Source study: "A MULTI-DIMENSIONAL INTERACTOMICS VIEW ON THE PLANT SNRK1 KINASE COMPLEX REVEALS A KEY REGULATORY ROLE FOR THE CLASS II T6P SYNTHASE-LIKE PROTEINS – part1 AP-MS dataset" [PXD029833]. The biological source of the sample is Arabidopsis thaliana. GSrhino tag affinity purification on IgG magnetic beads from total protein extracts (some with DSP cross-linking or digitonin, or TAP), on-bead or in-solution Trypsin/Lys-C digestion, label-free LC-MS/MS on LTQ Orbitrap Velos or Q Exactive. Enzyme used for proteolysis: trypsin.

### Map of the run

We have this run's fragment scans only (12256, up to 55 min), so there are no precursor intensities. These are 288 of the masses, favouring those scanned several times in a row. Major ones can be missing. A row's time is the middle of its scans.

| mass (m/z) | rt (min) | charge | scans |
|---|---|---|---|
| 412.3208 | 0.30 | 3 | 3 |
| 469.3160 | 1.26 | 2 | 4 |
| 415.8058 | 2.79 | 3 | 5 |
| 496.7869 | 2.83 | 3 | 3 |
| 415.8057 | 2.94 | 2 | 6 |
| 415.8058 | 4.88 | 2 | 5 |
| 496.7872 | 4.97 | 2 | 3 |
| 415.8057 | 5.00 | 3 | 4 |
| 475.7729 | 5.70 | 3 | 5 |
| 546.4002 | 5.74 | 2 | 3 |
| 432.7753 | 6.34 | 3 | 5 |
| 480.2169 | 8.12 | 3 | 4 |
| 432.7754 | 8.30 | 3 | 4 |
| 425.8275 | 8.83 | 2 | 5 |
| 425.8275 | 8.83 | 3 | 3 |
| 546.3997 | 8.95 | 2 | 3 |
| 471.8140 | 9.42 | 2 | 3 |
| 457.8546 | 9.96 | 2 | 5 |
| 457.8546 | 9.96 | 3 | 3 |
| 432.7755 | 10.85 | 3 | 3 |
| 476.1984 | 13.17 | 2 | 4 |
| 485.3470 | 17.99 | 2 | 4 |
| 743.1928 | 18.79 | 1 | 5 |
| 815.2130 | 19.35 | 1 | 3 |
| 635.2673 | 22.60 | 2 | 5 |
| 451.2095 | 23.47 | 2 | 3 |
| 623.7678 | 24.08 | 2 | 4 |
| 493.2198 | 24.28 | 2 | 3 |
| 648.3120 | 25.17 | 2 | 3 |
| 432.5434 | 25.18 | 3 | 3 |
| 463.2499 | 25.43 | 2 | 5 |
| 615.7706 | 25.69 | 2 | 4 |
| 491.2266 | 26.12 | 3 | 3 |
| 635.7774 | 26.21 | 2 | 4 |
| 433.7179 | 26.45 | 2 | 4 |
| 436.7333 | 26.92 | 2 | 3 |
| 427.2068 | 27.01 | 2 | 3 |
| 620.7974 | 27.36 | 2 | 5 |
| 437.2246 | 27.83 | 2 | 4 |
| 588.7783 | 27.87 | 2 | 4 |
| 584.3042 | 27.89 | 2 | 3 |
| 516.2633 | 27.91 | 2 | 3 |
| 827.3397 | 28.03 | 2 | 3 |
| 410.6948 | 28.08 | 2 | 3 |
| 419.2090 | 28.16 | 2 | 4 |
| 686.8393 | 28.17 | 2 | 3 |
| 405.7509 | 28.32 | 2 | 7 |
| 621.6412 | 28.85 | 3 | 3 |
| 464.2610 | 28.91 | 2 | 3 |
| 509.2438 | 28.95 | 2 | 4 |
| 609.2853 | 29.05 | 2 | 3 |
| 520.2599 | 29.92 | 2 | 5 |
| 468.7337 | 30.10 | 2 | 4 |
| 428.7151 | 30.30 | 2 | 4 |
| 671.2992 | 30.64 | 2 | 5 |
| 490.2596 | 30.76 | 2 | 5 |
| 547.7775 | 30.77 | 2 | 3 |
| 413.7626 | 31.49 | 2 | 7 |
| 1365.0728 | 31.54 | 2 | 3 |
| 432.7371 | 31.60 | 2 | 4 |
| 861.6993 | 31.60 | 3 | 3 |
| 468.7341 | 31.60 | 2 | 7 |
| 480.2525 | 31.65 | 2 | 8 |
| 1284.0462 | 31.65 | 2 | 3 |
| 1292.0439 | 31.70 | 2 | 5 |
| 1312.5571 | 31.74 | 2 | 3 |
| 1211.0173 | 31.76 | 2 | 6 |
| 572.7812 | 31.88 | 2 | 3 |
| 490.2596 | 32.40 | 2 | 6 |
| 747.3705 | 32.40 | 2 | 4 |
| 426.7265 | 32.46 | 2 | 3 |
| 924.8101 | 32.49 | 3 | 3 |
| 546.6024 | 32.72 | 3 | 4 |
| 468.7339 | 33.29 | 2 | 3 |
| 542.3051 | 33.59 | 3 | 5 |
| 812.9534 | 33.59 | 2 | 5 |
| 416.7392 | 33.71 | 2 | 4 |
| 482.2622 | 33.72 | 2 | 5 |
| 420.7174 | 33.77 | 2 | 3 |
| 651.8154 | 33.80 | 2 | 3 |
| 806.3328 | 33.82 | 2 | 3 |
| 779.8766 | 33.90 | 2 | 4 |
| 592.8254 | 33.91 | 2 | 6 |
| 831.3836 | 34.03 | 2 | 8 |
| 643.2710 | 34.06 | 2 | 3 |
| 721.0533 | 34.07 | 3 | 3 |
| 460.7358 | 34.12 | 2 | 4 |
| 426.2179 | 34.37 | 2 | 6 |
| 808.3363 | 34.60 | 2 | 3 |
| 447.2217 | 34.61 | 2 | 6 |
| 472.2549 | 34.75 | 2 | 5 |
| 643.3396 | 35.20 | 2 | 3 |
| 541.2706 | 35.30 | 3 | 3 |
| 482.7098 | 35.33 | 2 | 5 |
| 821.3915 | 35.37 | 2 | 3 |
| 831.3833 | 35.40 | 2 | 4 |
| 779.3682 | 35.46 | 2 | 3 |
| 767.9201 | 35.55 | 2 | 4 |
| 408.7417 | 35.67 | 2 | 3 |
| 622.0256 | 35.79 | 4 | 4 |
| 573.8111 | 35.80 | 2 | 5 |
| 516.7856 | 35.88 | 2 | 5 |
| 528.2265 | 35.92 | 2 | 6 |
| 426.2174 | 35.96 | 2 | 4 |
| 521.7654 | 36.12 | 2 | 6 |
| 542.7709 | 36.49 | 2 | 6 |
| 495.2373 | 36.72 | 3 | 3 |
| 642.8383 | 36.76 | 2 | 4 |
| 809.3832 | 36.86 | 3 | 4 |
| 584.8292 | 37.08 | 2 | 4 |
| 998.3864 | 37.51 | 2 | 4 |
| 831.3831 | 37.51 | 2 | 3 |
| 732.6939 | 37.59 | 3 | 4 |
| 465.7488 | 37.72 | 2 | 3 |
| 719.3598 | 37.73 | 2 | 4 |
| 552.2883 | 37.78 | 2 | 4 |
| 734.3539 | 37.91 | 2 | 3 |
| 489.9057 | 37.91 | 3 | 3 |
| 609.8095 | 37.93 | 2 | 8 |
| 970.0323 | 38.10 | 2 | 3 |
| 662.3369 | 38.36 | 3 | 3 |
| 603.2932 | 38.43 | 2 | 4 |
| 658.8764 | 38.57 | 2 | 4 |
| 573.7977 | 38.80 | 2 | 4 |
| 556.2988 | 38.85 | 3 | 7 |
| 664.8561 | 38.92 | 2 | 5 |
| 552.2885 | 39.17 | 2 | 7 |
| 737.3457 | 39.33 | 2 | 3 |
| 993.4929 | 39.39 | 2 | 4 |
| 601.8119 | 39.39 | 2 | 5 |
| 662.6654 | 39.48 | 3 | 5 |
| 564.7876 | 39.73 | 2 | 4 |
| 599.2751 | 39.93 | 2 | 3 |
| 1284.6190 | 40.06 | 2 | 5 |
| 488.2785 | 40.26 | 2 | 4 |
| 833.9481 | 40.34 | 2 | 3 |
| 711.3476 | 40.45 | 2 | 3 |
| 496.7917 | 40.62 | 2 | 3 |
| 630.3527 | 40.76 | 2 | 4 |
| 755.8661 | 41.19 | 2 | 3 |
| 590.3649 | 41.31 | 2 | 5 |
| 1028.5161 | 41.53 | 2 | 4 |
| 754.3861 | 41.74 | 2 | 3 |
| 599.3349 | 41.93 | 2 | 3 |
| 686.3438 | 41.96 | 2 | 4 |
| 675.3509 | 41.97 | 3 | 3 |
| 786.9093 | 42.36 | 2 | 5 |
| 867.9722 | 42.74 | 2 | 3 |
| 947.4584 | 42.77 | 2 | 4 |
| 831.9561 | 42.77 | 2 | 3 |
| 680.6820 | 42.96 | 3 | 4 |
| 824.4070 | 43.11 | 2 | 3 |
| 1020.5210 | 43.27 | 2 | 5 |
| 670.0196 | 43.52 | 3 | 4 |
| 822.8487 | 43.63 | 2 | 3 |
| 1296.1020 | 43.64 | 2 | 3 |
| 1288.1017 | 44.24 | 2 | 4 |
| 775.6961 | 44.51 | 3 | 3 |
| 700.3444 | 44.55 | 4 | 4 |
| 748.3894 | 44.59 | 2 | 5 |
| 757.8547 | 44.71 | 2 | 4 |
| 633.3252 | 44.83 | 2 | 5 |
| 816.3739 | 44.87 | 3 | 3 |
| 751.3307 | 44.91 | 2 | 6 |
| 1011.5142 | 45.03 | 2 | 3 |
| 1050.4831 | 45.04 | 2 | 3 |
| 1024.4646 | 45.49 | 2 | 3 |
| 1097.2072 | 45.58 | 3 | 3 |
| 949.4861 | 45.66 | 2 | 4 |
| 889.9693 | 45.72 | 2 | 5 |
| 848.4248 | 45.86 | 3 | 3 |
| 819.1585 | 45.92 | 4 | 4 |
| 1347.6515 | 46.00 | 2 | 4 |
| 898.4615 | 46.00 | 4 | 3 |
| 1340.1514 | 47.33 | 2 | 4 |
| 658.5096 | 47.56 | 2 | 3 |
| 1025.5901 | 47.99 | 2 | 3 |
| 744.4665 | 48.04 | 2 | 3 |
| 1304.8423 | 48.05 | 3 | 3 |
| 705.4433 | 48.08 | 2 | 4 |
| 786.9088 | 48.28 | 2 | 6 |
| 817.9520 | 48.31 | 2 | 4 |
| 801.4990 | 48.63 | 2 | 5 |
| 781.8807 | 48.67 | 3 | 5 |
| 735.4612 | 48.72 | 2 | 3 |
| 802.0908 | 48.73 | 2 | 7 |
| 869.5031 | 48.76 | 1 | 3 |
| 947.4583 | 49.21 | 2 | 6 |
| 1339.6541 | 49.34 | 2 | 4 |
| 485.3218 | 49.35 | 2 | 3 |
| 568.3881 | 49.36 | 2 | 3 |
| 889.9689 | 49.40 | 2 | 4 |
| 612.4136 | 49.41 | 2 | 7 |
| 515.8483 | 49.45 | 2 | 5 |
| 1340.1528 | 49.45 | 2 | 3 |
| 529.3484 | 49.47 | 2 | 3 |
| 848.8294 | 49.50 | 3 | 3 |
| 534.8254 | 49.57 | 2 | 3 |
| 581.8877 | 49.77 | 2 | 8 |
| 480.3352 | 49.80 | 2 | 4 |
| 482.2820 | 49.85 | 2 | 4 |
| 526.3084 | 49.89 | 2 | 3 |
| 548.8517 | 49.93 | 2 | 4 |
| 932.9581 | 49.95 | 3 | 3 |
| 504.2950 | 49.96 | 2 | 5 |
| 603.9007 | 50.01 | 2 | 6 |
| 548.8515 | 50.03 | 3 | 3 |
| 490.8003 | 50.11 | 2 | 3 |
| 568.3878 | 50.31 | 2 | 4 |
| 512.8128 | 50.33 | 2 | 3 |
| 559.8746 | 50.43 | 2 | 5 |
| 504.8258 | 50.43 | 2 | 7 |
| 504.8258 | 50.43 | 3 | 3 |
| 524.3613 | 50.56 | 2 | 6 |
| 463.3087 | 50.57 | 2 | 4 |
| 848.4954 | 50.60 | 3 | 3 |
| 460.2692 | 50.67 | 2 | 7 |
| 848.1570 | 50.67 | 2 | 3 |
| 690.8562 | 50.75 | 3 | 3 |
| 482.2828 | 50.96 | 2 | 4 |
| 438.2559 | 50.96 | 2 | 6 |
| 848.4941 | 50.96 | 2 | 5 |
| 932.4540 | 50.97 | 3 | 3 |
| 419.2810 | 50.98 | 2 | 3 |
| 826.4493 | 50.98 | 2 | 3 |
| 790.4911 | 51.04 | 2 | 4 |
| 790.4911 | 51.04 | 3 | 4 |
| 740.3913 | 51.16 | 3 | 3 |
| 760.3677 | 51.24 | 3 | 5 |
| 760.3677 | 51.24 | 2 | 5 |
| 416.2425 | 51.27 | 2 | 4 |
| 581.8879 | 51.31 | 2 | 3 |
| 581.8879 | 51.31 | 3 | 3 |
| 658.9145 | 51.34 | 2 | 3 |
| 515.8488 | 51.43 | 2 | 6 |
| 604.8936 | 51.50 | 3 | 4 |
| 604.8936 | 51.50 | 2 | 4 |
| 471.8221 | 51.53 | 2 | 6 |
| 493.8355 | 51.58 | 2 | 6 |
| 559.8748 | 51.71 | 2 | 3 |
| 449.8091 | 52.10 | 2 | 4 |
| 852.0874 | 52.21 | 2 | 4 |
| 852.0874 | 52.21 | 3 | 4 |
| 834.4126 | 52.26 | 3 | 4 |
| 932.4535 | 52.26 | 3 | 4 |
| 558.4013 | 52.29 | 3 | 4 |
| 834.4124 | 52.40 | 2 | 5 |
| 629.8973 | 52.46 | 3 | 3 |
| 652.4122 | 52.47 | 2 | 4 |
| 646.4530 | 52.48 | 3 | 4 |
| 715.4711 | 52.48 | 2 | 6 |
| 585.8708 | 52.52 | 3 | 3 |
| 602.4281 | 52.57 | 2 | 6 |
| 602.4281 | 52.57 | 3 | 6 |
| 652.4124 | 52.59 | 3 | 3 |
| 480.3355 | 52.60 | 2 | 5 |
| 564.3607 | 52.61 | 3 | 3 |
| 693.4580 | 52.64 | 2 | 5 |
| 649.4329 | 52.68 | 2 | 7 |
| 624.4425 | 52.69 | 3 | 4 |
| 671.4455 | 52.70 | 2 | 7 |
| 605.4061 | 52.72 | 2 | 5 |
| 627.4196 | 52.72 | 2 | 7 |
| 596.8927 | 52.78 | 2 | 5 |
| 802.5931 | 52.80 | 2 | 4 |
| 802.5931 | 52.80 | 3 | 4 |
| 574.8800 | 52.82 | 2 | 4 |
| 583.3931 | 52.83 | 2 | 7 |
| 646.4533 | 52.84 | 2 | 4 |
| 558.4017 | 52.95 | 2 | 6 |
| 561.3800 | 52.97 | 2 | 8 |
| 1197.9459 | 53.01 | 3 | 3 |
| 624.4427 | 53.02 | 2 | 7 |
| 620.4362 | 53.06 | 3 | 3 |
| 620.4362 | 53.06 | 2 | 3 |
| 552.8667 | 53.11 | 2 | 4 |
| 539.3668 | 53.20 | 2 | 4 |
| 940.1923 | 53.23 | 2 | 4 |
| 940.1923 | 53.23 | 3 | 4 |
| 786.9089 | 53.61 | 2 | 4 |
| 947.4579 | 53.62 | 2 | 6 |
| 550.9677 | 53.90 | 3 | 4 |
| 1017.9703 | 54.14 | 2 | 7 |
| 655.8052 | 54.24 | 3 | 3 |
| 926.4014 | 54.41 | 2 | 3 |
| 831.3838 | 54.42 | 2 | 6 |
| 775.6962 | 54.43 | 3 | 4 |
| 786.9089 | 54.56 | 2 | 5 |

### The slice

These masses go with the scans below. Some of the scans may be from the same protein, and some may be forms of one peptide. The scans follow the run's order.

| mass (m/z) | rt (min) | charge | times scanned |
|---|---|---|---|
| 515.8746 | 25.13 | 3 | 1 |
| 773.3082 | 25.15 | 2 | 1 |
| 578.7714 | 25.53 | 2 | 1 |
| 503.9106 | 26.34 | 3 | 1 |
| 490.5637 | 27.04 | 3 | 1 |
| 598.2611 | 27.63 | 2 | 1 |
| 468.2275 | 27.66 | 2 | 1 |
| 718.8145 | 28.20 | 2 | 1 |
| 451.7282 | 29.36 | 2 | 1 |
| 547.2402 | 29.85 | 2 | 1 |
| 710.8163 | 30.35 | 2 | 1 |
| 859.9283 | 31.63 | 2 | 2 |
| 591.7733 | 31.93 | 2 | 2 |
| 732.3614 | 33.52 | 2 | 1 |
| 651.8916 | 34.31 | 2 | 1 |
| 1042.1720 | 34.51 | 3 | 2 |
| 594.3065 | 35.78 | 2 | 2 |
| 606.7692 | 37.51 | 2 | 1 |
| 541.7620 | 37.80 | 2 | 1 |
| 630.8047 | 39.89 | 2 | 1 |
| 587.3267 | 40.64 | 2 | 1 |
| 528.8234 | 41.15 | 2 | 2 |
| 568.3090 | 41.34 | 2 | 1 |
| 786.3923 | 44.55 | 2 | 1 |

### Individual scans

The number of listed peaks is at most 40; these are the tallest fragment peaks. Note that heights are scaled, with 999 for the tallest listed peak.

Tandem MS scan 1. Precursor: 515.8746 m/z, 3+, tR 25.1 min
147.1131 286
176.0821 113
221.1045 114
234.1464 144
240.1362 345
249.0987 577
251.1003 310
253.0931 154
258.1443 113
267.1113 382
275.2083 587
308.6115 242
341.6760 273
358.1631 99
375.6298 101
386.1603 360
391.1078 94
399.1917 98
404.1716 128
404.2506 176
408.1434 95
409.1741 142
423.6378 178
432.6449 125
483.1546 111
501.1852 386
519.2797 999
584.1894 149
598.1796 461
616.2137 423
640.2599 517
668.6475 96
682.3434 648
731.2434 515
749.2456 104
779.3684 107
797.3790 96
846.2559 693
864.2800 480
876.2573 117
Best candidate: EHHDDDDYDEKK (prob. 99%)
From: Uncharacterized protein (AXX17_At3g31880, A0A178VBF3)
Assigned peaks:
147.1131 286 y_1
176.0821 113 ?
221.1045 114 ?
234.1464 144 ?
240.1362 345 int EK-H2O
249.0987 577 b_2-H2O
251.1003 310 b_4-H2O++
253.0931 154 int HD
258.1443 113 int EK
267.1113 382 b_2
275.2083 587 y_2
308.6115 242 b_5-H2O++
341.6760 273 y_5++
358.1631 99 ?
375.6298 101 ?
386.1603 360 b_3-H2O
391.1078 94 ?
399.1917 98 y_6++
404.1716 128 b_3
404.2506 176 y_3
408.1434 95 int YDE
409.1741 142 ?
423.6378 178 b_7-H2O++
432.6449 125 b_7++
483.1546 111 ?
501.1852 386 b_4-H2O
519.2797 999 y_4
584.1894 149 ?
598.1796 461 ?
616.2137 423 b_5-H2O
640.2599 517 y_10++
668.6475 96 ?
682.3434 648 y_5
731.2434 515 b_6-H2O
749.2456 104 b_6
779.3684 107 y_6-H2O
797.3790 96 y_6
846.2559 693 b_7-H2O
864.2800 480 b_7
876.2573 117 ?

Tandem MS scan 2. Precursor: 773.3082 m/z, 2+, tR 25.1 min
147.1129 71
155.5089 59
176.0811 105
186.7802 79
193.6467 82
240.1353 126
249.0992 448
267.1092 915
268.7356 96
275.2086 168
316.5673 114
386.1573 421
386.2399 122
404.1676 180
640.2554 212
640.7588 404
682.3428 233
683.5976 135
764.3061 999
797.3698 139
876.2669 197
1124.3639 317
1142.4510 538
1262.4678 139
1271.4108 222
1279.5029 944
The same neutral mass as scan 1, at another charge and at about the same time. Recurring here: scan 1's b_2, b_3, y_1, y_2, y_5, y_6 and y_10++.
Best candidate: EHHDDDDYDEKK (prob. 99%)
From: Uncharacterized protein (AXX17_At3g31880, A0A178VBF3)
Assigned peaks:
147.1129 71 y_1
155.5089 59 ?
176.0811 105 ?
186.7802 79 ?
193.6467 82 ?
240.1353 126 ?
249.0992 448 b_2-H2O
267.1092 915 b_2
268.7356 96 ?
275.2086 168 y_2
316.5673 114 ?
386.1573 421 b_3-H2O
386.2399 122 y_3-H2O
404.1676 180 b_3
640.2554 212 y_10++
640.7588 404 ?
682.3428 233 y_5
683.5976 135 ?
764.3061 999 precursor-H2O++
797.3698 139 y_6
876.2669 197 ?
1124.3639 317 b_9-H2O
1142.4510 538 y_9
1262.4678 139 ?
1271.4108 222 b_10
1279.5029 944 y_10

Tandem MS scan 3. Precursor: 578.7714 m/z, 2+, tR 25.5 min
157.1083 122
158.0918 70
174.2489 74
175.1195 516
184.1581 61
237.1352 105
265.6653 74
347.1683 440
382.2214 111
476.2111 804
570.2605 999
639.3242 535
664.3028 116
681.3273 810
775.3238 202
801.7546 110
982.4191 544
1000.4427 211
Best candidate: RPQPSDEGDR (prob. 99%)
From: Embryonic abundant protein-like (EFD, Q9M389)
Assigned peaks:
157.1083 122 y_1-H2O
158.0918 70 y_1-NH3
174.2489 74 ?
175.1195 516 y_1
184.1581 61 ?
237.1352 105 b_2-NH3
265.6653 74 ?
347.1683 440 y_3
382.2214 111 b_3
476.2111 804 y_4
570.2605 999 precursor-NH3++
639.3242 535 ?
664.3028 116 b_6-NH3
681.3273 810 b_6
775.3238 202 y_7
801.7546 110 ?
982.4191 544 b_9
1000.4427 211 y_9

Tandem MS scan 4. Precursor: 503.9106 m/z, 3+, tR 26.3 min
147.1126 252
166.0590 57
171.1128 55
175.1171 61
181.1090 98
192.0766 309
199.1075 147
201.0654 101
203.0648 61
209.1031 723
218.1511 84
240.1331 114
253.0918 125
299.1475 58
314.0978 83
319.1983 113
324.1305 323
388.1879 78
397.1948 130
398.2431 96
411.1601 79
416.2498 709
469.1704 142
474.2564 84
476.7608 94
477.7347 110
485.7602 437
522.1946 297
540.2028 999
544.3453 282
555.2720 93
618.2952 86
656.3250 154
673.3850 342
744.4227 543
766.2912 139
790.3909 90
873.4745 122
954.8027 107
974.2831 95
Best candidate: AHDSEPEAEKPTAK (prob. 99%)
From: Eukaryotic translation initiation factor 5B (EIF5B1, F4I420)
Assigned peaks:
147.1126 252 y_1
166.0590 57 ?
171.1128 55 int PT-CO
175.1171 61 ?
181.1090 98 a_2
192.0766 309 ?
199.1075 147 int PT
201.0654 101 ?
203.0648 61 int DS
209.1031 723 b_2
218.1511 84 y_2
240.1331 114 ?
253.0918 125 int HD
299.1475 58 ?
314.0978 83 ?
319.1983 113 y_3
324.1305 323 b_3
388.1879 78 ?
397.1948 130 ?
398.2431 96 y_4-H2O
411.1601 79 b_4
416.2498 709 y_4
469.1704 142 int HDSE
474.2564 84 ?
476.7608 94 y_9-H2O++
477.7347 110 ?
485.7602 437 y_9++
522.1946 297 b_5-H2O
540.2028 999 b_5
544.3453 282 y_5
555.2720 93 ?
618.2952 86 ?
656.3250 154 ?
673.3850 342 y_6
744.4227 543 y_7
766.2912 139 b_7
790.3909 90 ?
873.4745 122 y_8
954.8027 107 ?
974.2831 95 ?

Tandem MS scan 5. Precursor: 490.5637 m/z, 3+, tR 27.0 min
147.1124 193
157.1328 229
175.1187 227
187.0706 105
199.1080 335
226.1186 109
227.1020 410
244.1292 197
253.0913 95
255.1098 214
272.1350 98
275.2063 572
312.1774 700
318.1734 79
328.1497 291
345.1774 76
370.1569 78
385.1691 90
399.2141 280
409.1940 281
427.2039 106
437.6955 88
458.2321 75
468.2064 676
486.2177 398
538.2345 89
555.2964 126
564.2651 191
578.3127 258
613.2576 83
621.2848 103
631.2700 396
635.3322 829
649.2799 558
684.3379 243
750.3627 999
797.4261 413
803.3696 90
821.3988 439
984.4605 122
Best candidate: unassigned

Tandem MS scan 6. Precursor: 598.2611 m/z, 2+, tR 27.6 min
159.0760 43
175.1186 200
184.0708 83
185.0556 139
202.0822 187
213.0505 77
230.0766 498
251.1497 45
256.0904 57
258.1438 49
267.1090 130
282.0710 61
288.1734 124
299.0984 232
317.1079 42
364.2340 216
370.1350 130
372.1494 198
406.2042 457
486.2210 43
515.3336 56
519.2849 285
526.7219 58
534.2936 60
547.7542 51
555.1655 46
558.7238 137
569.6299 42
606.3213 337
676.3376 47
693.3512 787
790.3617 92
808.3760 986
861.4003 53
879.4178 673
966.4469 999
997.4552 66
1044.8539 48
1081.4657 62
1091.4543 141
Best candidate: NDSADSSIGSSR (prob. 99%)
From: Polyadenylate-binding protein-interacting protein 7 (CID7, O64843)
Assigned peaks:
159.0760 43 int SA
175.1186 200 y_1
184.0708 83 ?
185.0556 139 ?
202.0822 187 a_2
213.0505 77 b_2-NH3
230.0766 498 b_2
251.1497 45 ?
256.0904 57 ?
258.1438 49 int SIG
267.1090 130 ?
282.0710 61 ?
288.1734 124 ?
299.0984 232 b_3-H2O
317.1079 42 b_3
364.2340 216 ?
370.1350 130 b_4-H2O
372.1494 198 ?
406.2042 457 y_4
486.2210 43 ?
515.3336 56 ?
519.2849 285 y_5
526.7219 58 ?
534.2936 60 ?
547.7542 51 ?
555.1655 46 ?
558.7238 137 ?
569.6299 42 ?
606.3213 337 y_6
676.3376 47 ?
693.3512 787 y_7
790.3617 92 y_8-H2O
808.3760 986 y_8
861.4003 53 y_9-H2O
879.4178 673 y_9
966.4469 999 y_10
997.4552 66 ?
1044.8539 48 ?
1081.4657 62 y_11
1091.4543 141 ?

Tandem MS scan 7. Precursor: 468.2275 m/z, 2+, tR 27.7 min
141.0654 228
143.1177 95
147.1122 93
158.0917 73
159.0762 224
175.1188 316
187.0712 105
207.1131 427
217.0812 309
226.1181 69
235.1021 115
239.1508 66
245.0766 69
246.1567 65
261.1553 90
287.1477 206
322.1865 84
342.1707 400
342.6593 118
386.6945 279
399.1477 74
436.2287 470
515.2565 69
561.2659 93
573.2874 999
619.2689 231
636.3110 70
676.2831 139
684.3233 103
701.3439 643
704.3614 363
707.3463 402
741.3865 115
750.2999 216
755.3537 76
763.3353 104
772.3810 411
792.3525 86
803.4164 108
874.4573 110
Best candidate: YAQHNFR (prob. 99%)
From: B12D protein (At3g29970, Q9LJ47)
Assigned peaks:
141.0654 228 ?
143.1177 95 ?
147.1122 93 ?
158.0917 73 y_1-NH3
159.0762 224 ?
175.1188 316 y_1
187.0712 105 ?
207.1131 427 a_2
217.0812 309 ?
226.1181 69 ?
235.1021 115 ?
239.1508 66 ?
245.0766 69 ?
246.1567 65 ?
261.1553 90 ?
287.1477 206 y_4++
322.1865 84 y_2
342.1707 400 ?
342.6593 118 y_5-NH3++
386.6945 279 y_6++
399.1477 74 ?
436.2287 470 y_3
515.2565 69 ?
561.2659 93 ?
573.2874 999 y_4
619.2689 231 ?
636.3110 70 ?
676.2831 139 ?
684.3233 103 y_5-NH3
701.3439 643 y_5
704.3614 363 ?
707.3463 402 ?
741.3865 115 ?
750.2999 216 ?
755.3537 76 y_6-NH3
763.3353 104 ?
772.3810 411 y_6
792.3525 86 ?
803.4164 108 ?
874.4573 110 ?

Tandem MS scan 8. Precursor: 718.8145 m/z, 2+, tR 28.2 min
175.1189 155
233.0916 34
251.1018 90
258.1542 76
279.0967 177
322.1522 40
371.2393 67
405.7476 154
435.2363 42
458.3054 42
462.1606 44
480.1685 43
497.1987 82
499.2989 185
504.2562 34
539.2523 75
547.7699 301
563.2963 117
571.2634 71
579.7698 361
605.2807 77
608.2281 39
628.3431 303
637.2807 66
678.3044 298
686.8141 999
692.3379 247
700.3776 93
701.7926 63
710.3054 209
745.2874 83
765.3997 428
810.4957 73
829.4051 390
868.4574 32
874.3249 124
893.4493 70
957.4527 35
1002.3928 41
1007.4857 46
Best candidate: YDSNQHEQLM(ox)R (prob. 99%)
From: UTP:RNA uridylyltransferase 1 (URT1, O64642)
Assigned peaks:
175.1189 155 y_1
233.0916 34 ?
251.1018 90 a_2
258.1542 76 y_2-CH4SO
279.0967 177 b_2
322.1522 40 y_2
371.2393 67 y_3-CH4SO
405.7476 154 ?
435.2363 42 y_3
458.3054 42 ?
462.1606 44 b_4-H2O
480.1685 43 b_4
497.1987 82 ?
499.2989 185 y_4-CH4SO
504.2562 34 ?
539.2523 75 ?
547.7699 301 y_9-CH4SO++
563.2963 117 y_4
571.2634 71 ?
579.7698 361 y_9++
605.2807 77 y_10-CH4SO++
608.2281 39 b_5
628.3431 303 y_5-CH4SO
637.2807 66 y_10++
678.3044 298 ?
686.8141 999 precursor-CH4SO++
692.3379 247 y_5
700.3776 93 ?
701.7926 63 ?
710.3054 209 precursor-NH3++
745.2874 83 b_6
765.3997 428 y_6-CH4SO
810.4957 73 ?
829.4051 390 y_6
868.4574 32 ?
874.3249 124 b_7
893.4493 70 ?
957.4527 35 y_7
1002.3928 41 b_8
1007.4857 46 ?

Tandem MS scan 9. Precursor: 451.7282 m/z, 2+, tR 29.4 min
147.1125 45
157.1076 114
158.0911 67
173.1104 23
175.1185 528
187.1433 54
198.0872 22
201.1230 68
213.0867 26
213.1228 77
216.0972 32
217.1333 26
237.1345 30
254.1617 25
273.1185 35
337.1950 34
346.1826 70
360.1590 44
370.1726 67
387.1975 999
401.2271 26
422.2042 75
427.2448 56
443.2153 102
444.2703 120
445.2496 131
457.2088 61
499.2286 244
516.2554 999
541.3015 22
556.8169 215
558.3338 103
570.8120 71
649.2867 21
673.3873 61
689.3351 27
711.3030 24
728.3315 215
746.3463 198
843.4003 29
Best candidate: RPFDPDR (prob. 99%)
From: hypothetical protein (AT9943_LOCUS10382, A0A7G2EN51)
Assigned peaks:
147.1125 45 ?
157.1076 114 y_1-H2O
158.0911 67 y_1-NH3
173.1104 23 ?
175.1185 528 y_1
187.1433 54 ?
198.0872 22 ?
201.1230 68 ?
213.0867 26 int DP
213.1228 77 ?
216.0972 32 ?
217.1333 26 ?
237.1345 30 b_2-NH3
254.1617 25 b_2
273.1185 35 y_2-NH3
337.1950 34 ?
346.1826 70 ?
360.1590 44 ?
370.1726 67 y_3-NH3
387.1975 999 y_3
401.2271 26 b_3
422.2042 75 ?
427.2448 56 ?
443.2153 102 precursor-NH3++
444.2703 120 ?
445.2496 131 ?
457.2088 61 int PFDP
499.2286 244 b_4-NH3
516.2554 999 b_4
541.3015 22 ?
556.8169 215 ?
558.3338 103 ?
570.8120 71 ?
649.2867 21 y_5
673.3873 61 ?
689.3351 27 ?
711.3030 24 b_6-NH3
728.3315 215 b_6
746.3463 198 y_6
843.4003 29 ?

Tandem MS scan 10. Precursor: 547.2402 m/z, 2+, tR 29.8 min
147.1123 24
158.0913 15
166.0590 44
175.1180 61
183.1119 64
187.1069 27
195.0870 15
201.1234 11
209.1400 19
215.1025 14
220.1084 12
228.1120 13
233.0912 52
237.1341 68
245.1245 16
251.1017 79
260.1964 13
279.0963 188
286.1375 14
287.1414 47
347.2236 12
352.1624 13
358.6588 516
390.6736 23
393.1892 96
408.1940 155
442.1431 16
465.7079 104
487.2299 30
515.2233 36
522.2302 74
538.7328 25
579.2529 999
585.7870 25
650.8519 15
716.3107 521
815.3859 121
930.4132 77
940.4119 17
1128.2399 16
Best candidate: YDVHGEMSR (prob. 99%)
From: Isocitrate dehydrogenase [NAD] regulatory subunit 1, mitochondrial (IDH1, Q8LFC0)
Assigned peaks:
147.1123 24 ?
158.0913 15 y_1-NH3
166.0590 44 ?
175.1180 61 y_1
183.1119 64 ?
187.1069 27 int DV-CO
195.0870 15 int HG
201.1234 11 ?
209.1400 19 int VH-CO
215.1025 14 int DV
220.1084 12 ?
228.1120 13 ?
233.0912 52 ?
237.1341 68 int VH
245.1245 16 y_2-NH3
251.1017 79 a_2
260.1964 13 ?
279.0963 188 b_2
286.1375 14 ?
287.1414 47 ?
347.2236 12 ?
352.1624 13 int DVH
358.6588 516 y_6++
390.6736 23 ?
393.1892 96 y_3
408.1940 155 y_7++
442.1431 16 ?
465.7079 104 y_8++
487.2299 30 a_4
515.2233 36 b_4
522.2302 74 y_4
538.7328 25 ?
579.2529 999 y_5
585.7870 25 ?
650.8519 15 ?
716.3107 521 y_6
815.3859 121 y_7
930.4132 77 y_8
940.4119 17 ?
1128.2399 16 ?

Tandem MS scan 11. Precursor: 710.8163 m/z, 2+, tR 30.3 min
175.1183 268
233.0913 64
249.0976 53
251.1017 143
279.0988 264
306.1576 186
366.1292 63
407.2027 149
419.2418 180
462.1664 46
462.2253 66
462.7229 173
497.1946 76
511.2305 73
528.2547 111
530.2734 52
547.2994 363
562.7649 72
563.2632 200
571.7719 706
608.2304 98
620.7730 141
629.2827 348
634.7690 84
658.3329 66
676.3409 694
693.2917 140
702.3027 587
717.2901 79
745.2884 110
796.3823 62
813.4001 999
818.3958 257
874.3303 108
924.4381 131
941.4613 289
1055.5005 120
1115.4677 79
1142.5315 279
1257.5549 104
Compared with scan 8, the neutral mass is about 16.00 Da lighter. Recurring here: that scan's b_2, b_5, b_6, b_7 and y_1. Shifted by that mass: scan 8's y_2 to 306.1576, y_3 to 419.2418, y_4 to 547.2994, y_5 to 676.3409, y_6 to 813.4001.
Best candidate: YDSNQHEQLMR (prob. 99%)
From: UTP:RNA uridylyltransferase 1 (URT1, O64642)
Assigned peaks:
175.1183 268 y_1
233.0913 64 ?
249.0976 53 ?
251.1017 143 a_2
279.0988 264 b_2
306.1576 186 y_2
366.1292 63 b_3
407.2027 149 y_6++
419.2418 180 y_3
462.1664 46 ?
462.2253 66 y_7-H2O++
462.7229 173 y_7-NH3++
497.1946 76 ?
511.2305 73 ?
528.2547 111 y_8++
530.2734 52 y_4-NH3
547.2994 363 y_4
562.7649 72 y_9-H2O++
563.2632 200 y_9-NH3++
571.7719 706 y_9++
608.2304 98 b_5
620.7730 141 y_10-NH3++
629.2827 348 y_10++
634.7690 84 ?
658.3329 66 y_5-H2O
676.3409 694 y_5
693.2917 140 ?
702.3027 587 precursor-NH3++
717.2901 79 a_6
745.2884 110 b_6
796.3823 62 y_6-NH3
813.4001 999 y_6
818.3958 257 ?
874.3303 108 b_7
924.4381 131 y_7-NH3
941.4613 289 y_7
1055.5005 120 y_8
1115.4677 79 b_9
1142.5315 279 y_9
1257.5549 104 y_10

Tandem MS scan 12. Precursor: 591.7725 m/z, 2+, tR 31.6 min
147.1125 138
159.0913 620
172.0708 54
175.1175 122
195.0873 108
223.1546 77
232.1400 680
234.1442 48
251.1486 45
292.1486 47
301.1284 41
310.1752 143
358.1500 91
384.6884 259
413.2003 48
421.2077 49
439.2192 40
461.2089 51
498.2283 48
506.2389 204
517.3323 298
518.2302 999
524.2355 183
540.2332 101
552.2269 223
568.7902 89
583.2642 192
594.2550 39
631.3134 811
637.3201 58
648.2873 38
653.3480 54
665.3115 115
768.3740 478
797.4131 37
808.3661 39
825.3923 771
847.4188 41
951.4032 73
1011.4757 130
Best candidate: GNWGHIGNN(deam)GR (prob. 99%)
From: UTP:RNA uridylyltransferase 1 (URT1, O64642)
Assigned peaks:
147.1125 138 ?
159.0913 620 imm(W)
172.0708 54 b_2
175.1175 122 y_1
195.0873 108 int GH
223.1546 77 int HI-CO
232.1400 680 y_2
234.1442 48 ?
251.1486 45 int HI
292.1486 47 ?
301.1284 41 int NW
310.1752 143 ?
358.1500 91 b_3
384.6884 259 y_7++
413.2003 48 y_8++
421.2077 49 ?
439.2192 40 ?
461.2089 51 y_4
498.2283 48 ?
506.2389 204 y_9++
517.3323 298 ?
518.2302 999 y_5
524.2355 183 a_5
540.2332 101 ?
552.2269 223 b_5
568.7902 89 ?
583.2642 192 precursor-NH3++
594.2550 39 ?
631.3134 811 y_6
637.3201 58 a_6
648.2873 38 b_6-NH3
653.3480 54 ?
665.3115 115 b_6
768.3740 478 y_7
797.4131 37 ?
808.3661 39 y_8-NH3
825.3923 771 y_8
847.4188 41 ?
951.4032 73 b_9
1011.4757 130 y_9

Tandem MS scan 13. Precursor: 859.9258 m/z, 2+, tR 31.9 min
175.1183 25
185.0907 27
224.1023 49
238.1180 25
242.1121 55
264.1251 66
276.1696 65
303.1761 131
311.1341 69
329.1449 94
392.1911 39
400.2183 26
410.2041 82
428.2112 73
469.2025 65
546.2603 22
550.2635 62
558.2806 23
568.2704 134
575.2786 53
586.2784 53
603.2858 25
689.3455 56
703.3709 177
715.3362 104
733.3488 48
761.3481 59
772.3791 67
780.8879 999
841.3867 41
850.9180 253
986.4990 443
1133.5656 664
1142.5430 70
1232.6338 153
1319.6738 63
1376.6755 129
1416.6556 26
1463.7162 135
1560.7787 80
Best candidate: unidentified

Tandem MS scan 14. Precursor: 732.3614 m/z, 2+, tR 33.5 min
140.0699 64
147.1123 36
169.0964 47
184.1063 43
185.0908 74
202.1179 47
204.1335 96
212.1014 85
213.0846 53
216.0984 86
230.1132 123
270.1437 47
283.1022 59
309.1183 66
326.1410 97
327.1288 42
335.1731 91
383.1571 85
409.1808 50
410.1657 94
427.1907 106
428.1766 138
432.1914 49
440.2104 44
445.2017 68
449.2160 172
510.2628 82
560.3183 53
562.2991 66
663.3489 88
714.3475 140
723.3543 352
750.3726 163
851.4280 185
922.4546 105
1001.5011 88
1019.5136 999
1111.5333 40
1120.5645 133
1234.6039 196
Best candidate: QTNTPATSTINMGK (prob. 99%)
From: Clathrin interactor EPSIN 2 (EPSIN2, Q67YI9)
Assigned peaks:
140.0699 64 ?
147.1123 36 y_1
169.0964 47 int PA
184.1063 43 ?
185.0908 74 ?
202.1179 47 a_2
204.1335 96 y_2
212.1014 85 b_2-H2O
213.0846 53 b_2-NH3
216.0984 86 int TN
230.1132 123 b_2
270.1437 47 int TPA
283.1022 59 ?
309.1183 66 ?
326.1410 97 b_3-H2O
327.1288 42 b_3-NH3
335.1731 91 y_3
383.1571 85 ?
409.1808 50 ?
410.1657 94 ?
427.1907 106 b_4-H2O
428.1766 138 b_4-NH3
432.1914 49 y_4-NH3
440.2104 44 ?
445.2017 68 b_4
449.2160 172 y_4
510.2628 82 y_10++
560.3183 53 ?
562.2991 66 y_5
663.3489 88 y_6
714.3475 140 b_7
723.3543 352 precursor-H2O++
750.3726 163 y_7
851.4280 185 y_8
922.4546 105 y_9
1001.5011 88 y_10-H2O
1019.5136 999 y_10
1111.5333 40 b_11-H2O
1120.5645 133 y_11
1234.6039 196 y_12

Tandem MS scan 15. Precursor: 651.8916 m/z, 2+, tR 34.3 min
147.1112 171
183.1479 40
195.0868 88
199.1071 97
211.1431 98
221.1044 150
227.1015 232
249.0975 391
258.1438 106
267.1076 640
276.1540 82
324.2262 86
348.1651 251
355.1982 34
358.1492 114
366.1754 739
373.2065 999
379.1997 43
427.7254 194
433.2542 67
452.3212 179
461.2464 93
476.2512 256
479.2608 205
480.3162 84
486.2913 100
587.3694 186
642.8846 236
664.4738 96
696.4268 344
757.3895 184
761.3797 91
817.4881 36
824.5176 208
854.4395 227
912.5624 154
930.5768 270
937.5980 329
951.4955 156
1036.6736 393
Best candidate: EHVIKPIIPEK (prob. 99%)
From: S-adenosylmethionine synthase 2 (SAM2, P17562)
Assigned peaks:
147.1112 171 y_1
183.1479 40 int PI-CO
195.0868 88 ?
199.1071 97 int PE-CO
211.1431 98 int PI
221.1044 150 ?
227.1015 232 int PE
249.0975 391 b_2-H2O
258.1438 106 y_2-H2O
267.1076 640 b_2
276.1540 82 y_2
324.2262 86 int PII
348.1651 251 b_3-H2O
355.1982 34 y_3-H2O
358.1492 114 ?
366.1754 739 b_3
373.2065 999 y_3
379.1997 43 ?
427.7254 194 ?
433.2542 67 ?
452.3212 179 int IKPI
461.2464 93 b_4-H2O
476.2512 256 ?
479.2608 205 b_4
480.3162 84 ?
486.2913 100 y_4
587.3694 186 y_10++
642.8846 236 precursor-H2O++
664.4738 96 ?
696.4268 344 y_6
757.3895 184 ?
761.3797 91 ?
817.4881 36 b_7
824.5176 208 y_7
854.4395 227 ?
912.5624 154 b_8-H2O
930.5768 270 b_8
937.5980 329 y_8
951.4955 156 ?
1036.6736 393 y_9

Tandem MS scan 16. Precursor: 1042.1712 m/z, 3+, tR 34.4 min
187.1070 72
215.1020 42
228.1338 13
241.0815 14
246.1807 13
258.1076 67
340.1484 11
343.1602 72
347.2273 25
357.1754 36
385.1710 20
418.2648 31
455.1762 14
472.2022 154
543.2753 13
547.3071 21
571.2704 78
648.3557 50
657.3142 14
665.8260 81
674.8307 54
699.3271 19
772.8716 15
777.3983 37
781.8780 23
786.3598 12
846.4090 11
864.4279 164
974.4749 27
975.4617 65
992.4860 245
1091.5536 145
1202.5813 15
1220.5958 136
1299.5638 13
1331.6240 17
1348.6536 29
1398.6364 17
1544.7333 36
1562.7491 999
Best candidate: no confident match

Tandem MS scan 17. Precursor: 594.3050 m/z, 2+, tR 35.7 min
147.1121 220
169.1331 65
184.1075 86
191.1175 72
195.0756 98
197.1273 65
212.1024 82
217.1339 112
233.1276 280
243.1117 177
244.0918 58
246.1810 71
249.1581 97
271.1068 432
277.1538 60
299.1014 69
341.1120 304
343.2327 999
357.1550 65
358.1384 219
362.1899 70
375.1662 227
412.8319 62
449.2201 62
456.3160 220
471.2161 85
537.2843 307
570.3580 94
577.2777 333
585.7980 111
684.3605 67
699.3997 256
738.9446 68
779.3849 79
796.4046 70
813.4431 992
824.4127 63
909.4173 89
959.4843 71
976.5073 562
Best candidate: NPYNENLPVK (prob. 99%)
From: 30-kDa cleavage and polyadenylation specificity factor 30 (CPSF30, A9LNK9)
Assigned peaks:
147.1121 220 y_1
169.1331 65 int PV-CO
184.1075 86 a_2
191.1175 72 ?
195.0756 98 b_2-NH3
197.1273 65 int PV
212.1024 82 b_2
217.1339 112 ?
233.1276 280 ?
243.1117 177 ?
244.0918 58 int NE
246.1810 71 y_2
249.1581 97 ?
271.1068 432 ?
277.1538 60 ?
299.1014 69 ?
341.1120 304 ?
343.2327 999 y_3
357.1550 65 b_3-H2O
358.1384 219 b_3-NH3
362.1899 70 ?
375.1662 227 b_3
412.8319 62 ?
449.2201 62 ?
456.3160 220 y_4
471.2161 85 int NENL
537.2843 307 y_9++
570.3580 94 y_5
577.2777 333 ?
585.7980 111 ?
684.3605 67 ?
699.3997 256 y_6
738.9446 68 ?
779.3849 79 ?
796.4046 70 ?
813.4431 992 y_7
824.4127 63 ?
909.4173 89 ?
959.4843 71 y_8-NH3
976.5073 562 y_8

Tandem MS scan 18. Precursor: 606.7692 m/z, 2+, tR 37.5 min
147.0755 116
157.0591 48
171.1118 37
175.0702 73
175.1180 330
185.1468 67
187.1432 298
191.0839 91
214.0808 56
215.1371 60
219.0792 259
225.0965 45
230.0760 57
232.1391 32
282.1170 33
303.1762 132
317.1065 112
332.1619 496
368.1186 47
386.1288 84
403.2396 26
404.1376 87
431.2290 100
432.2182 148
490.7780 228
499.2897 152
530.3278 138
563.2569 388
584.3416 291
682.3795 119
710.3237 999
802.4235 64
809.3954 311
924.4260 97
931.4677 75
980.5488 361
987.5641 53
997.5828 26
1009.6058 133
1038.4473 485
Best candidate: SSGGDVFMEAGR (prob. 99%)
From: Uncharacterized protein At4g26450 (At4g26450, P0CB21)
Assigned peaks:
147.0755 116 a_2
157.0591 48 b_2-H2O
171.1118 37 ?
175.0702 73 b_2
175.1180 330 y_1
185.1468 67 ?
187.1432 298 ?
191.0839 91 ?
214.0808 56 b_3-H2O
215.1371 60 ?
219.0792 259 ?
225.0965 45 ?
230.0760 57 int GGD
232.1391 32 y_2
282.1170 33 ?
303.1762 132 y_3
317.1065 112 int SGGD
332.1619 496 ?
368.1186 47 ?
386.1288 84 b_5-H2O
403.2396 26 ?
404.1376 87 b_5
431.2290 100 ?
432.2182 148 y_4
490.7780 228 ?
499.2897 152 ?
530.3278 138 ?
563.2569 388 y_5
584.3416 291 ?
682.3795 119 ?
710.3237 999 y_6
802.4235 64 ?
809.3954 311 y_7
924.4260 97 y_8
931.4677 75 ?
980.5488 361 ?
987.5641 53 ?
997.5828 26 ?
1009.6058 133 ?
1038.4473 485 ?

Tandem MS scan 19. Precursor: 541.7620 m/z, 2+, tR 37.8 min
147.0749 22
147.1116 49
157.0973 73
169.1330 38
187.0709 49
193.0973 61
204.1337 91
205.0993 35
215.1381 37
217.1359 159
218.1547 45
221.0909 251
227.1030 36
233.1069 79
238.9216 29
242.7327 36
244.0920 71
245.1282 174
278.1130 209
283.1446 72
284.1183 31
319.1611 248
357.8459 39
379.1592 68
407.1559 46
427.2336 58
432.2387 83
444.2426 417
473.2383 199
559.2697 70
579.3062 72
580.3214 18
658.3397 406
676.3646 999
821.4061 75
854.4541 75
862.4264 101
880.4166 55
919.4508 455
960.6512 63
Best candidate: YGGEPFIDGK (prob. 90%) / YGGEPFLDGK (prob. 5%)
The I/L forms fit the peaks equally well.
From: Multiple organellar RNA editing factor 8, chloroplastic/mitochondrial (MORF8, Q9LKA5)
Assigned peaks, taking the likeliest candidate:
147.0749 22 ?
147.1116 49 y_1
157.0973 73 ?
169.1330 38 ?
187.0709 49 int GE
193.0973 61 a_2
204.1337 91 y_2
205.0993 35 ?
215.1381 37 ?
217.1359 159 ?
218.1547 45 ?
221.0909 251 b_2
227.1030 36 int EP
233.1069 79 ?
238.9216 29 ?
242.7327 36 ?
244.0920 71 int GGE
245.1282 174 int PF
278.1130 209 b_3
283.1446 72 ?
284.1183 31 ?
319.1611 248 y_3
357.8459 39 ?
379.1592 68 a_4
407.1559 46 b_4
427.2336 58 ?
432.2387 83 y_4
444.2426 417 ?
473.2383 199 int PFID
559.2697 70 ?
579.3062 72 y_5
580.3214 18 ?
658.3397 406 ?
676.3646 999 y_6
821.4061 75 ?
854.4541 75 ?
862.4264 101 y_8
880.4166 55 ?
919.4508 455 y_9
960.6512 63 ?

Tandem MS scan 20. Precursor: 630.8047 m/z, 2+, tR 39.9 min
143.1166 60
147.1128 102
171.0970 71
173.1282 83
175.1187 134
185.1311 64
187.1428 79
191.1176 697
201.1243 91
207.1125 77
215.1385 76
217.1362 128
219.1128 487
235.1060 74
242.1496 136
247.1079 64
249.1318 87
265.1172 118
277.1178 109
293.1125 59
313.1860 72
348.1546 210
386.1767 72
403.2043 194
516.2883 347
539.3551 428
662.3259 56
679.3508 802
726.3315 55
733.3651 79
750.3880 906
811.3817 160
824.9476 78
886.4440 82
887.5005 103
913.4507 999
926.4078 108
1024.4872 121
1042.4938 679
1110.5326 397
Best candidate: AFEYAYLNNR (prob. 99%)
From: Isocitrate dehydrogenase [NAD] regulatory subunit 1, mitochondrial (IDH1, Q8LFC0) (or a close relative)
Assigned peaks:
143.1166 60 ?
147.1128 102 ?
171.0970 71 ?
173.1282 83 ?
175.1187 134 y_1
185.1311 64 ?
187.1428 79 ?
191.1176 697 a_2
201.1243 91 ?
207.1125 77 int YA-CO
215.1385 76 ?
217.1362 128 ?
219.1128 487 b_2
235.1060 74 int YA
242.1496 136 ?
247.1079 64 ?
249.1318 87 ?
265.1172 118 int EY-CO
277.1178 109 int FE
293.1125 59 int EY
313.1860 72 ?
348.1546 210 b_3
386.1767 72 y_3-NH3
403.2043 194 y_3
516.2883 347 y_4
539.3551 428 ?
662.3259 56 y_5-NH3
679.3508 802 y_5
726.3315 55 ?
733.3651 79 y_6-NH3
750.3880 906 y_6
811.3817 160 ?
824.9476 78 ?
886.4440 82 ?
887.5005 103 ?
913.4507 999 y_7
926.4078 108 ?
1024.4872 121 y_8-H2O
1042.4938 679 y_8
1110.5326 397 ?

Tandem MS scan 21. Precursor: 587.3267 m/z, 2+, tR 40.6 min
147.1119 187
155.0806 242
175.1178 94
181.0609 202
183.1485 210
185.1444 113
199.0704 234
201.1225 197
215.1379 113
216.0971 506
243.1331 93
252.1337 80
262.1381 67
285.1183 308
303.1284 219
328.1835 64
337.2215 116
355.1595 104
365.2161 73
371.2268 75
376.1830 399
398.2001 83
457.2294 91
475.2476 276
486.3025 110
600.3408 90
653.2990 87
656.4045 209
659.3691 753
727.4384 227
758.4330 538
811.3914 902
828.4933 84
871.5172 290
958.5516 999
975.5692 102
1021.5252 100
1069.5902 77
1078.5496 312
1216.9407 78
Best candidate: SQSLVALVNDK (prob. 99%)
From: Clathrin interactor EPSIN 2 (EPSIN2, Q67YI9)
Assigned peaks:
147.1119 187 y_1
155.0806 242 ?
175.1178 94 ?
181.0609 202 ?
183.1485 210 ?
185.1444 113 ?
199.0704 234 b_2-NH3
201.1225 197 int SL
215.1379 113 ?
216.0971 506 b_2
243.1331 93 ?
252.1337 80 ?
262.1381 67 y_2
285.1183 308 b_3-H2O
303.1284 219 b_3
328.1835 64 ?
337.2215 116 ?
355.1595 104 ?
365.2161 73 ?
371.2268 75 int SLVA
376.1830 399 y_3
398.2001 83 b_4-H2O
457.2294 91 ?
475.2476 276 y_4
486.3025 110 ?
600.3408 90 ?
653.2990 87 ?
656.4045 209 ?
659.3691 753 y_6
727.4384 227 ?
758.4330 538 y_7
811.3914 902 ?
828.4933 84 ?
871.5172 290 y_8
958.5516 999 y_9
975.5692 102 ?
1021.5252 100 ?
1069.5902 77 y_10-NH3
1078.5496 312 ?
1216.9407 78 ?

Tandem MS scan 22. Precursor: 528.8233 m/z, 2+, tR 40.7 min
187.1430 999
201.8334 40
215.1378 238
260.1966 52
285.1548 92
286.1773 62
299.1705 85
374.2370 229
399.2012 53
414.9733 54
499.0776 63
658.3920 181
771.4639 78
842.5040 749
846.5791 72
Best candidate: TIALNAVNLK (prob. 99%)
From: Uncharacterized protein (AXX17_At1g54970, A0A178WJA1)
Assigned peaks:
187.1430 999 a_2
201.8334 40 ?
215.1378 238 b_2
260.1966 52 y_2
285.1548 92 int NAV
286.1773 62 b_3
299.1705 85 int ALN
374.2370 229 y_3
399.2012 53 ?
414.9733 54 ?
499.0776 63 ?
658.3920 181 y_6
771.4639 78 y_7
842.5040 749 y_8
846.5791 72 ?

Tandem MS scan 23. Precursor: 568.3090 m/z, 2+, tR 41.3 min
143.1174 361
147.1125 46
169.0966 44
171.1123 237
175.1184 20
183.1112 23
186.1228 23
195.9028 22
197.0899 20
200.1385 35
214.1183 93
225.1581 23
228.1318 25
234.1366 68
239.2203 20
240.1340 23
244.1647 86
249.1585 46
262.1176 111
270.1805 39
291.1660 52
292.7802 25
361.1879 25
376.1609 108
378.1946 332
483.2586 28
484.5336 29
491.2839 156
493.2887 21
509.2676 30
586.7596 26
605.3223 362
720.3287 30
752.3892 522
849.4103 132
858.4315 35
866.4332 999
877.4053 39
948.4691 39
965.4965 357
Best candidate: GLVNFNISGSK (prob. 99%)
From: Clathrin interactor EPSIN 2 (EPSIN2, Q67YI9)
Assigned peaks:
143.1174 361 a_2
147.1125 46 y_1
169.0966 44 ?
171.1123 237 b_2
175.1184 20 ?
183.1112 23 ?
186.1228 23 int VN-CO
195.9028 22 ?
197.0899 20 ?
200.1385 35 int NI-CO
214.1183 93 int VN
225.1581 23 ?
228.1318 25 int NI
234.1366 68 ?
239.2203 20 ?
240.1340 23 ?
244.1647 86 ?
249.1585 46 ?
262.1176 111 int NF
270.1805 39 b_3
291.1660 52 y_3
292.7802 25 ?
361.1879 25 int VNF
376.1609 108 int NFN
378.1946 332 y_4
483.2586 28 y_9++
484.5336 29 ?
491.2839 156 y_5
493.2887 21 ?
509.2676 30 ?
586.7596 26 ?
605.3223 362 y_6
720.3287 30 ?
752.3892 522 y_7
849.4103 132 y_8-NH3
858.4315 35 ?
866.4332 999 y_8
877.4053 39 ?
948.4691 39 y_9-NH3
965.4965 357 y_9

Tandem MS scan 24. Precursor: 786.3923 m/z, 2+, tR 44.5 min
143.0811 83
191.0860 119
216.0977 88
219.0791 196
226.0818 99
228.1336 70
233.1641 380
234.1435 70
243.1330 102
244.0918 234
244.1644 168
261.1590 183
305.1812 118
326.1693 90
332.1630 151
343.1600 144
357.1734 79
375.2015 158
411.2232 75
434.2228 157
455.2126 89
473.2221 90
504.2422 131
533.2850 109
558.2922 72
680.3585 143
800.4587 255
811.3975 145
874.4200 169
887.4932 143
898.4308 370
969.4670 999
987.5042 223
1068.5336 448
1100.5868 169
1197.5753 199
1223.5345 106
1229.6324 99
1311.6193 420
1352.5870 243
Best candidate: FLNEVASMFVEASK (prob. 99%)
From: Uncharacterized protein (AXX17_At1g54970, A0A178WJA1)
Assigned peaks:
143.0811 83 ?
191.0860 119 int SM-CO
216.0977 88 int NE-CO
219.0791 196 int SM
226.0818 99 int NE-H2O
228.1336 70 int LN
233.1641 380 a_2
234.1435 70 y_2
243.1330 102 ?
244.0918 234 int NE
244.1644 168 ?
261.1590 183 b_2
305.1812 118 y_3
326.1693 90 ?
332.1630 151 ?
343.1600 144 int NEV
357.1734 79 int LNE
375.2015 158 b_3
411.2232 75 ?
434.2228 157 y_4
455.2126 89 ?
473.2221 90 ?
504.2422 131 b_4
533.2850 109 y_5
558.2922 72 ?
680.3585 143 y_6
800.4587 255 ?
811.3975 145 y_7
874.4200 169 ?
887.4932 143 ?
898.4308 370 y_8
969.4670 999 y_9
987.5042 223 ?
1068.5336 448 y_10
1100.5868 169 ?
1197.5753 199 y_11
1223.5345 106 ?
1229.6324 99 ?
1311.6193 420 y_12
1352.5870 243 ?

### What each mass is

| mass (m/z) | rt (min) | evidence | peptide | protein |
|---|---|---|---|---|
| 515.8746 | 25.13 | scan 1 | EHHDDDDYDEKK | Uncharacterized protein (A0A178VBF3) |
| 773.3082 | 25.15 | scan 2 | EHHDDDDYDEKK | Uncharacterized protein (A0A178VBF3) |
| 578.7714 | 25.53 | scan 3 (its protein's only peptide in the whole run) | RPQPSDEGDR | EFD (rests on one peptide) |
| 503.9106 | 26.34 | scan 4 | AHDSEPEAEKPTAK | EIF5B1 |
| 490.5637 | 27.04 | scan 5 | unknown | - |
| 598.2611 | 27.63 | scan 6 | NDSADSSIGSSR | CID7 |
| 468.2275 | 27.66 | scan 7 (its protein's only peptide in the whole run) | YAQHNFR | B12D protein (Q9LJ47) (rests on one peptide) |
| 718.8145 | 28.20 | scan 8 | YDSNQHEQLM(ox)R | URT1 |
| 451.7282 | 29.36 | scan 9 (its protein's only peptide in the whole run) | RPFDPDR | hypothetical protein (A0A7G2EN51) (rests on one peptide) |
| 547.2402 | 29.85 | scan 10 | YDVHGEMSR | IDH1 |
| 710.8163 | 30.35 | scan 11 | YDSNQHEQLMR | URT1 |
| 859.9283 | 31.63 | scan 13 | unknown | - |
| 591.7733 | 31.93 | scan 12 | GNWGHIGNN(deam)GR | URT1 |
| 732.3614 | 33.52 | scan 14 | QTNTPATSTINMGK | EPSIN2 |
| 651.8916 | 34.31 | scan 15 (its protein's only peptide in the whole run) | EHVIKPIIPEK | SAM2 (rests on one peptide) |
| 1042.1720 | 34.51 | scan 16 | unknown | - |
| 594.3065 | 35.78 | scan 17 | NPYNENLPVK | CPSF30 |
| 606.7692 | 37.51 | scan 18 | SSGGDVFMEAGR | At4g26450 |
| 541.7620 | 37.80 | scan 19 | YGGEPFIDGK | MORF8 |
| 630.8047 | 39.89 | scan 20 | AFEYAYLNNR | IDH1 (or a close relative) |
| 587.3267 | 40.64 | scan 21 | SQSLVALVNDK | EPSIN2 |
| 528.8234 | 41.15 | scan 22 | TIALNAVNLK | Uncharacterized protein (A0A178WJA1) |
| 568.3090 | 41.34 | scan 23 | GLVNFNISGSK | EPSIN2 |
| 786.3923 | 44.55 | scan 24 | FLNEVASMFVEASK | Uncharacterized protein (A0A178WJA1) |

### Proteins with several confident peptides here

- Scans 8, 11 and 12: 2 peptides of UTP:RNA uridylyltransferase 1 (URT1, O64642). These scans cover residues 178-188 and 222-232 of its 764 residues.
- Scans 10 and 20: 2 peptides of Isocitrate dehydrogenase [NAD] regulatory subunit 1, mitochondrial (IDH1, Q8LFC0). These scans cover residues 72-80 and 184-193 of its 367 residues. 1 of the peptides could also come from a close relative.
- Scans 14, 21 and 23: 3 peptides of Clathrin interactor EPSIN 2 (EPSIN2, Q67YI9). These scans cover residues 133-143, 725-735 and 759-772 of its 895 residues.
- Scans 22 and 24: 2 peptides of Uncharacterized protein (AXX17_At1g54970, A0A178WJA1). These scans cover residues 96-105 and 358-371 of its 377 residues.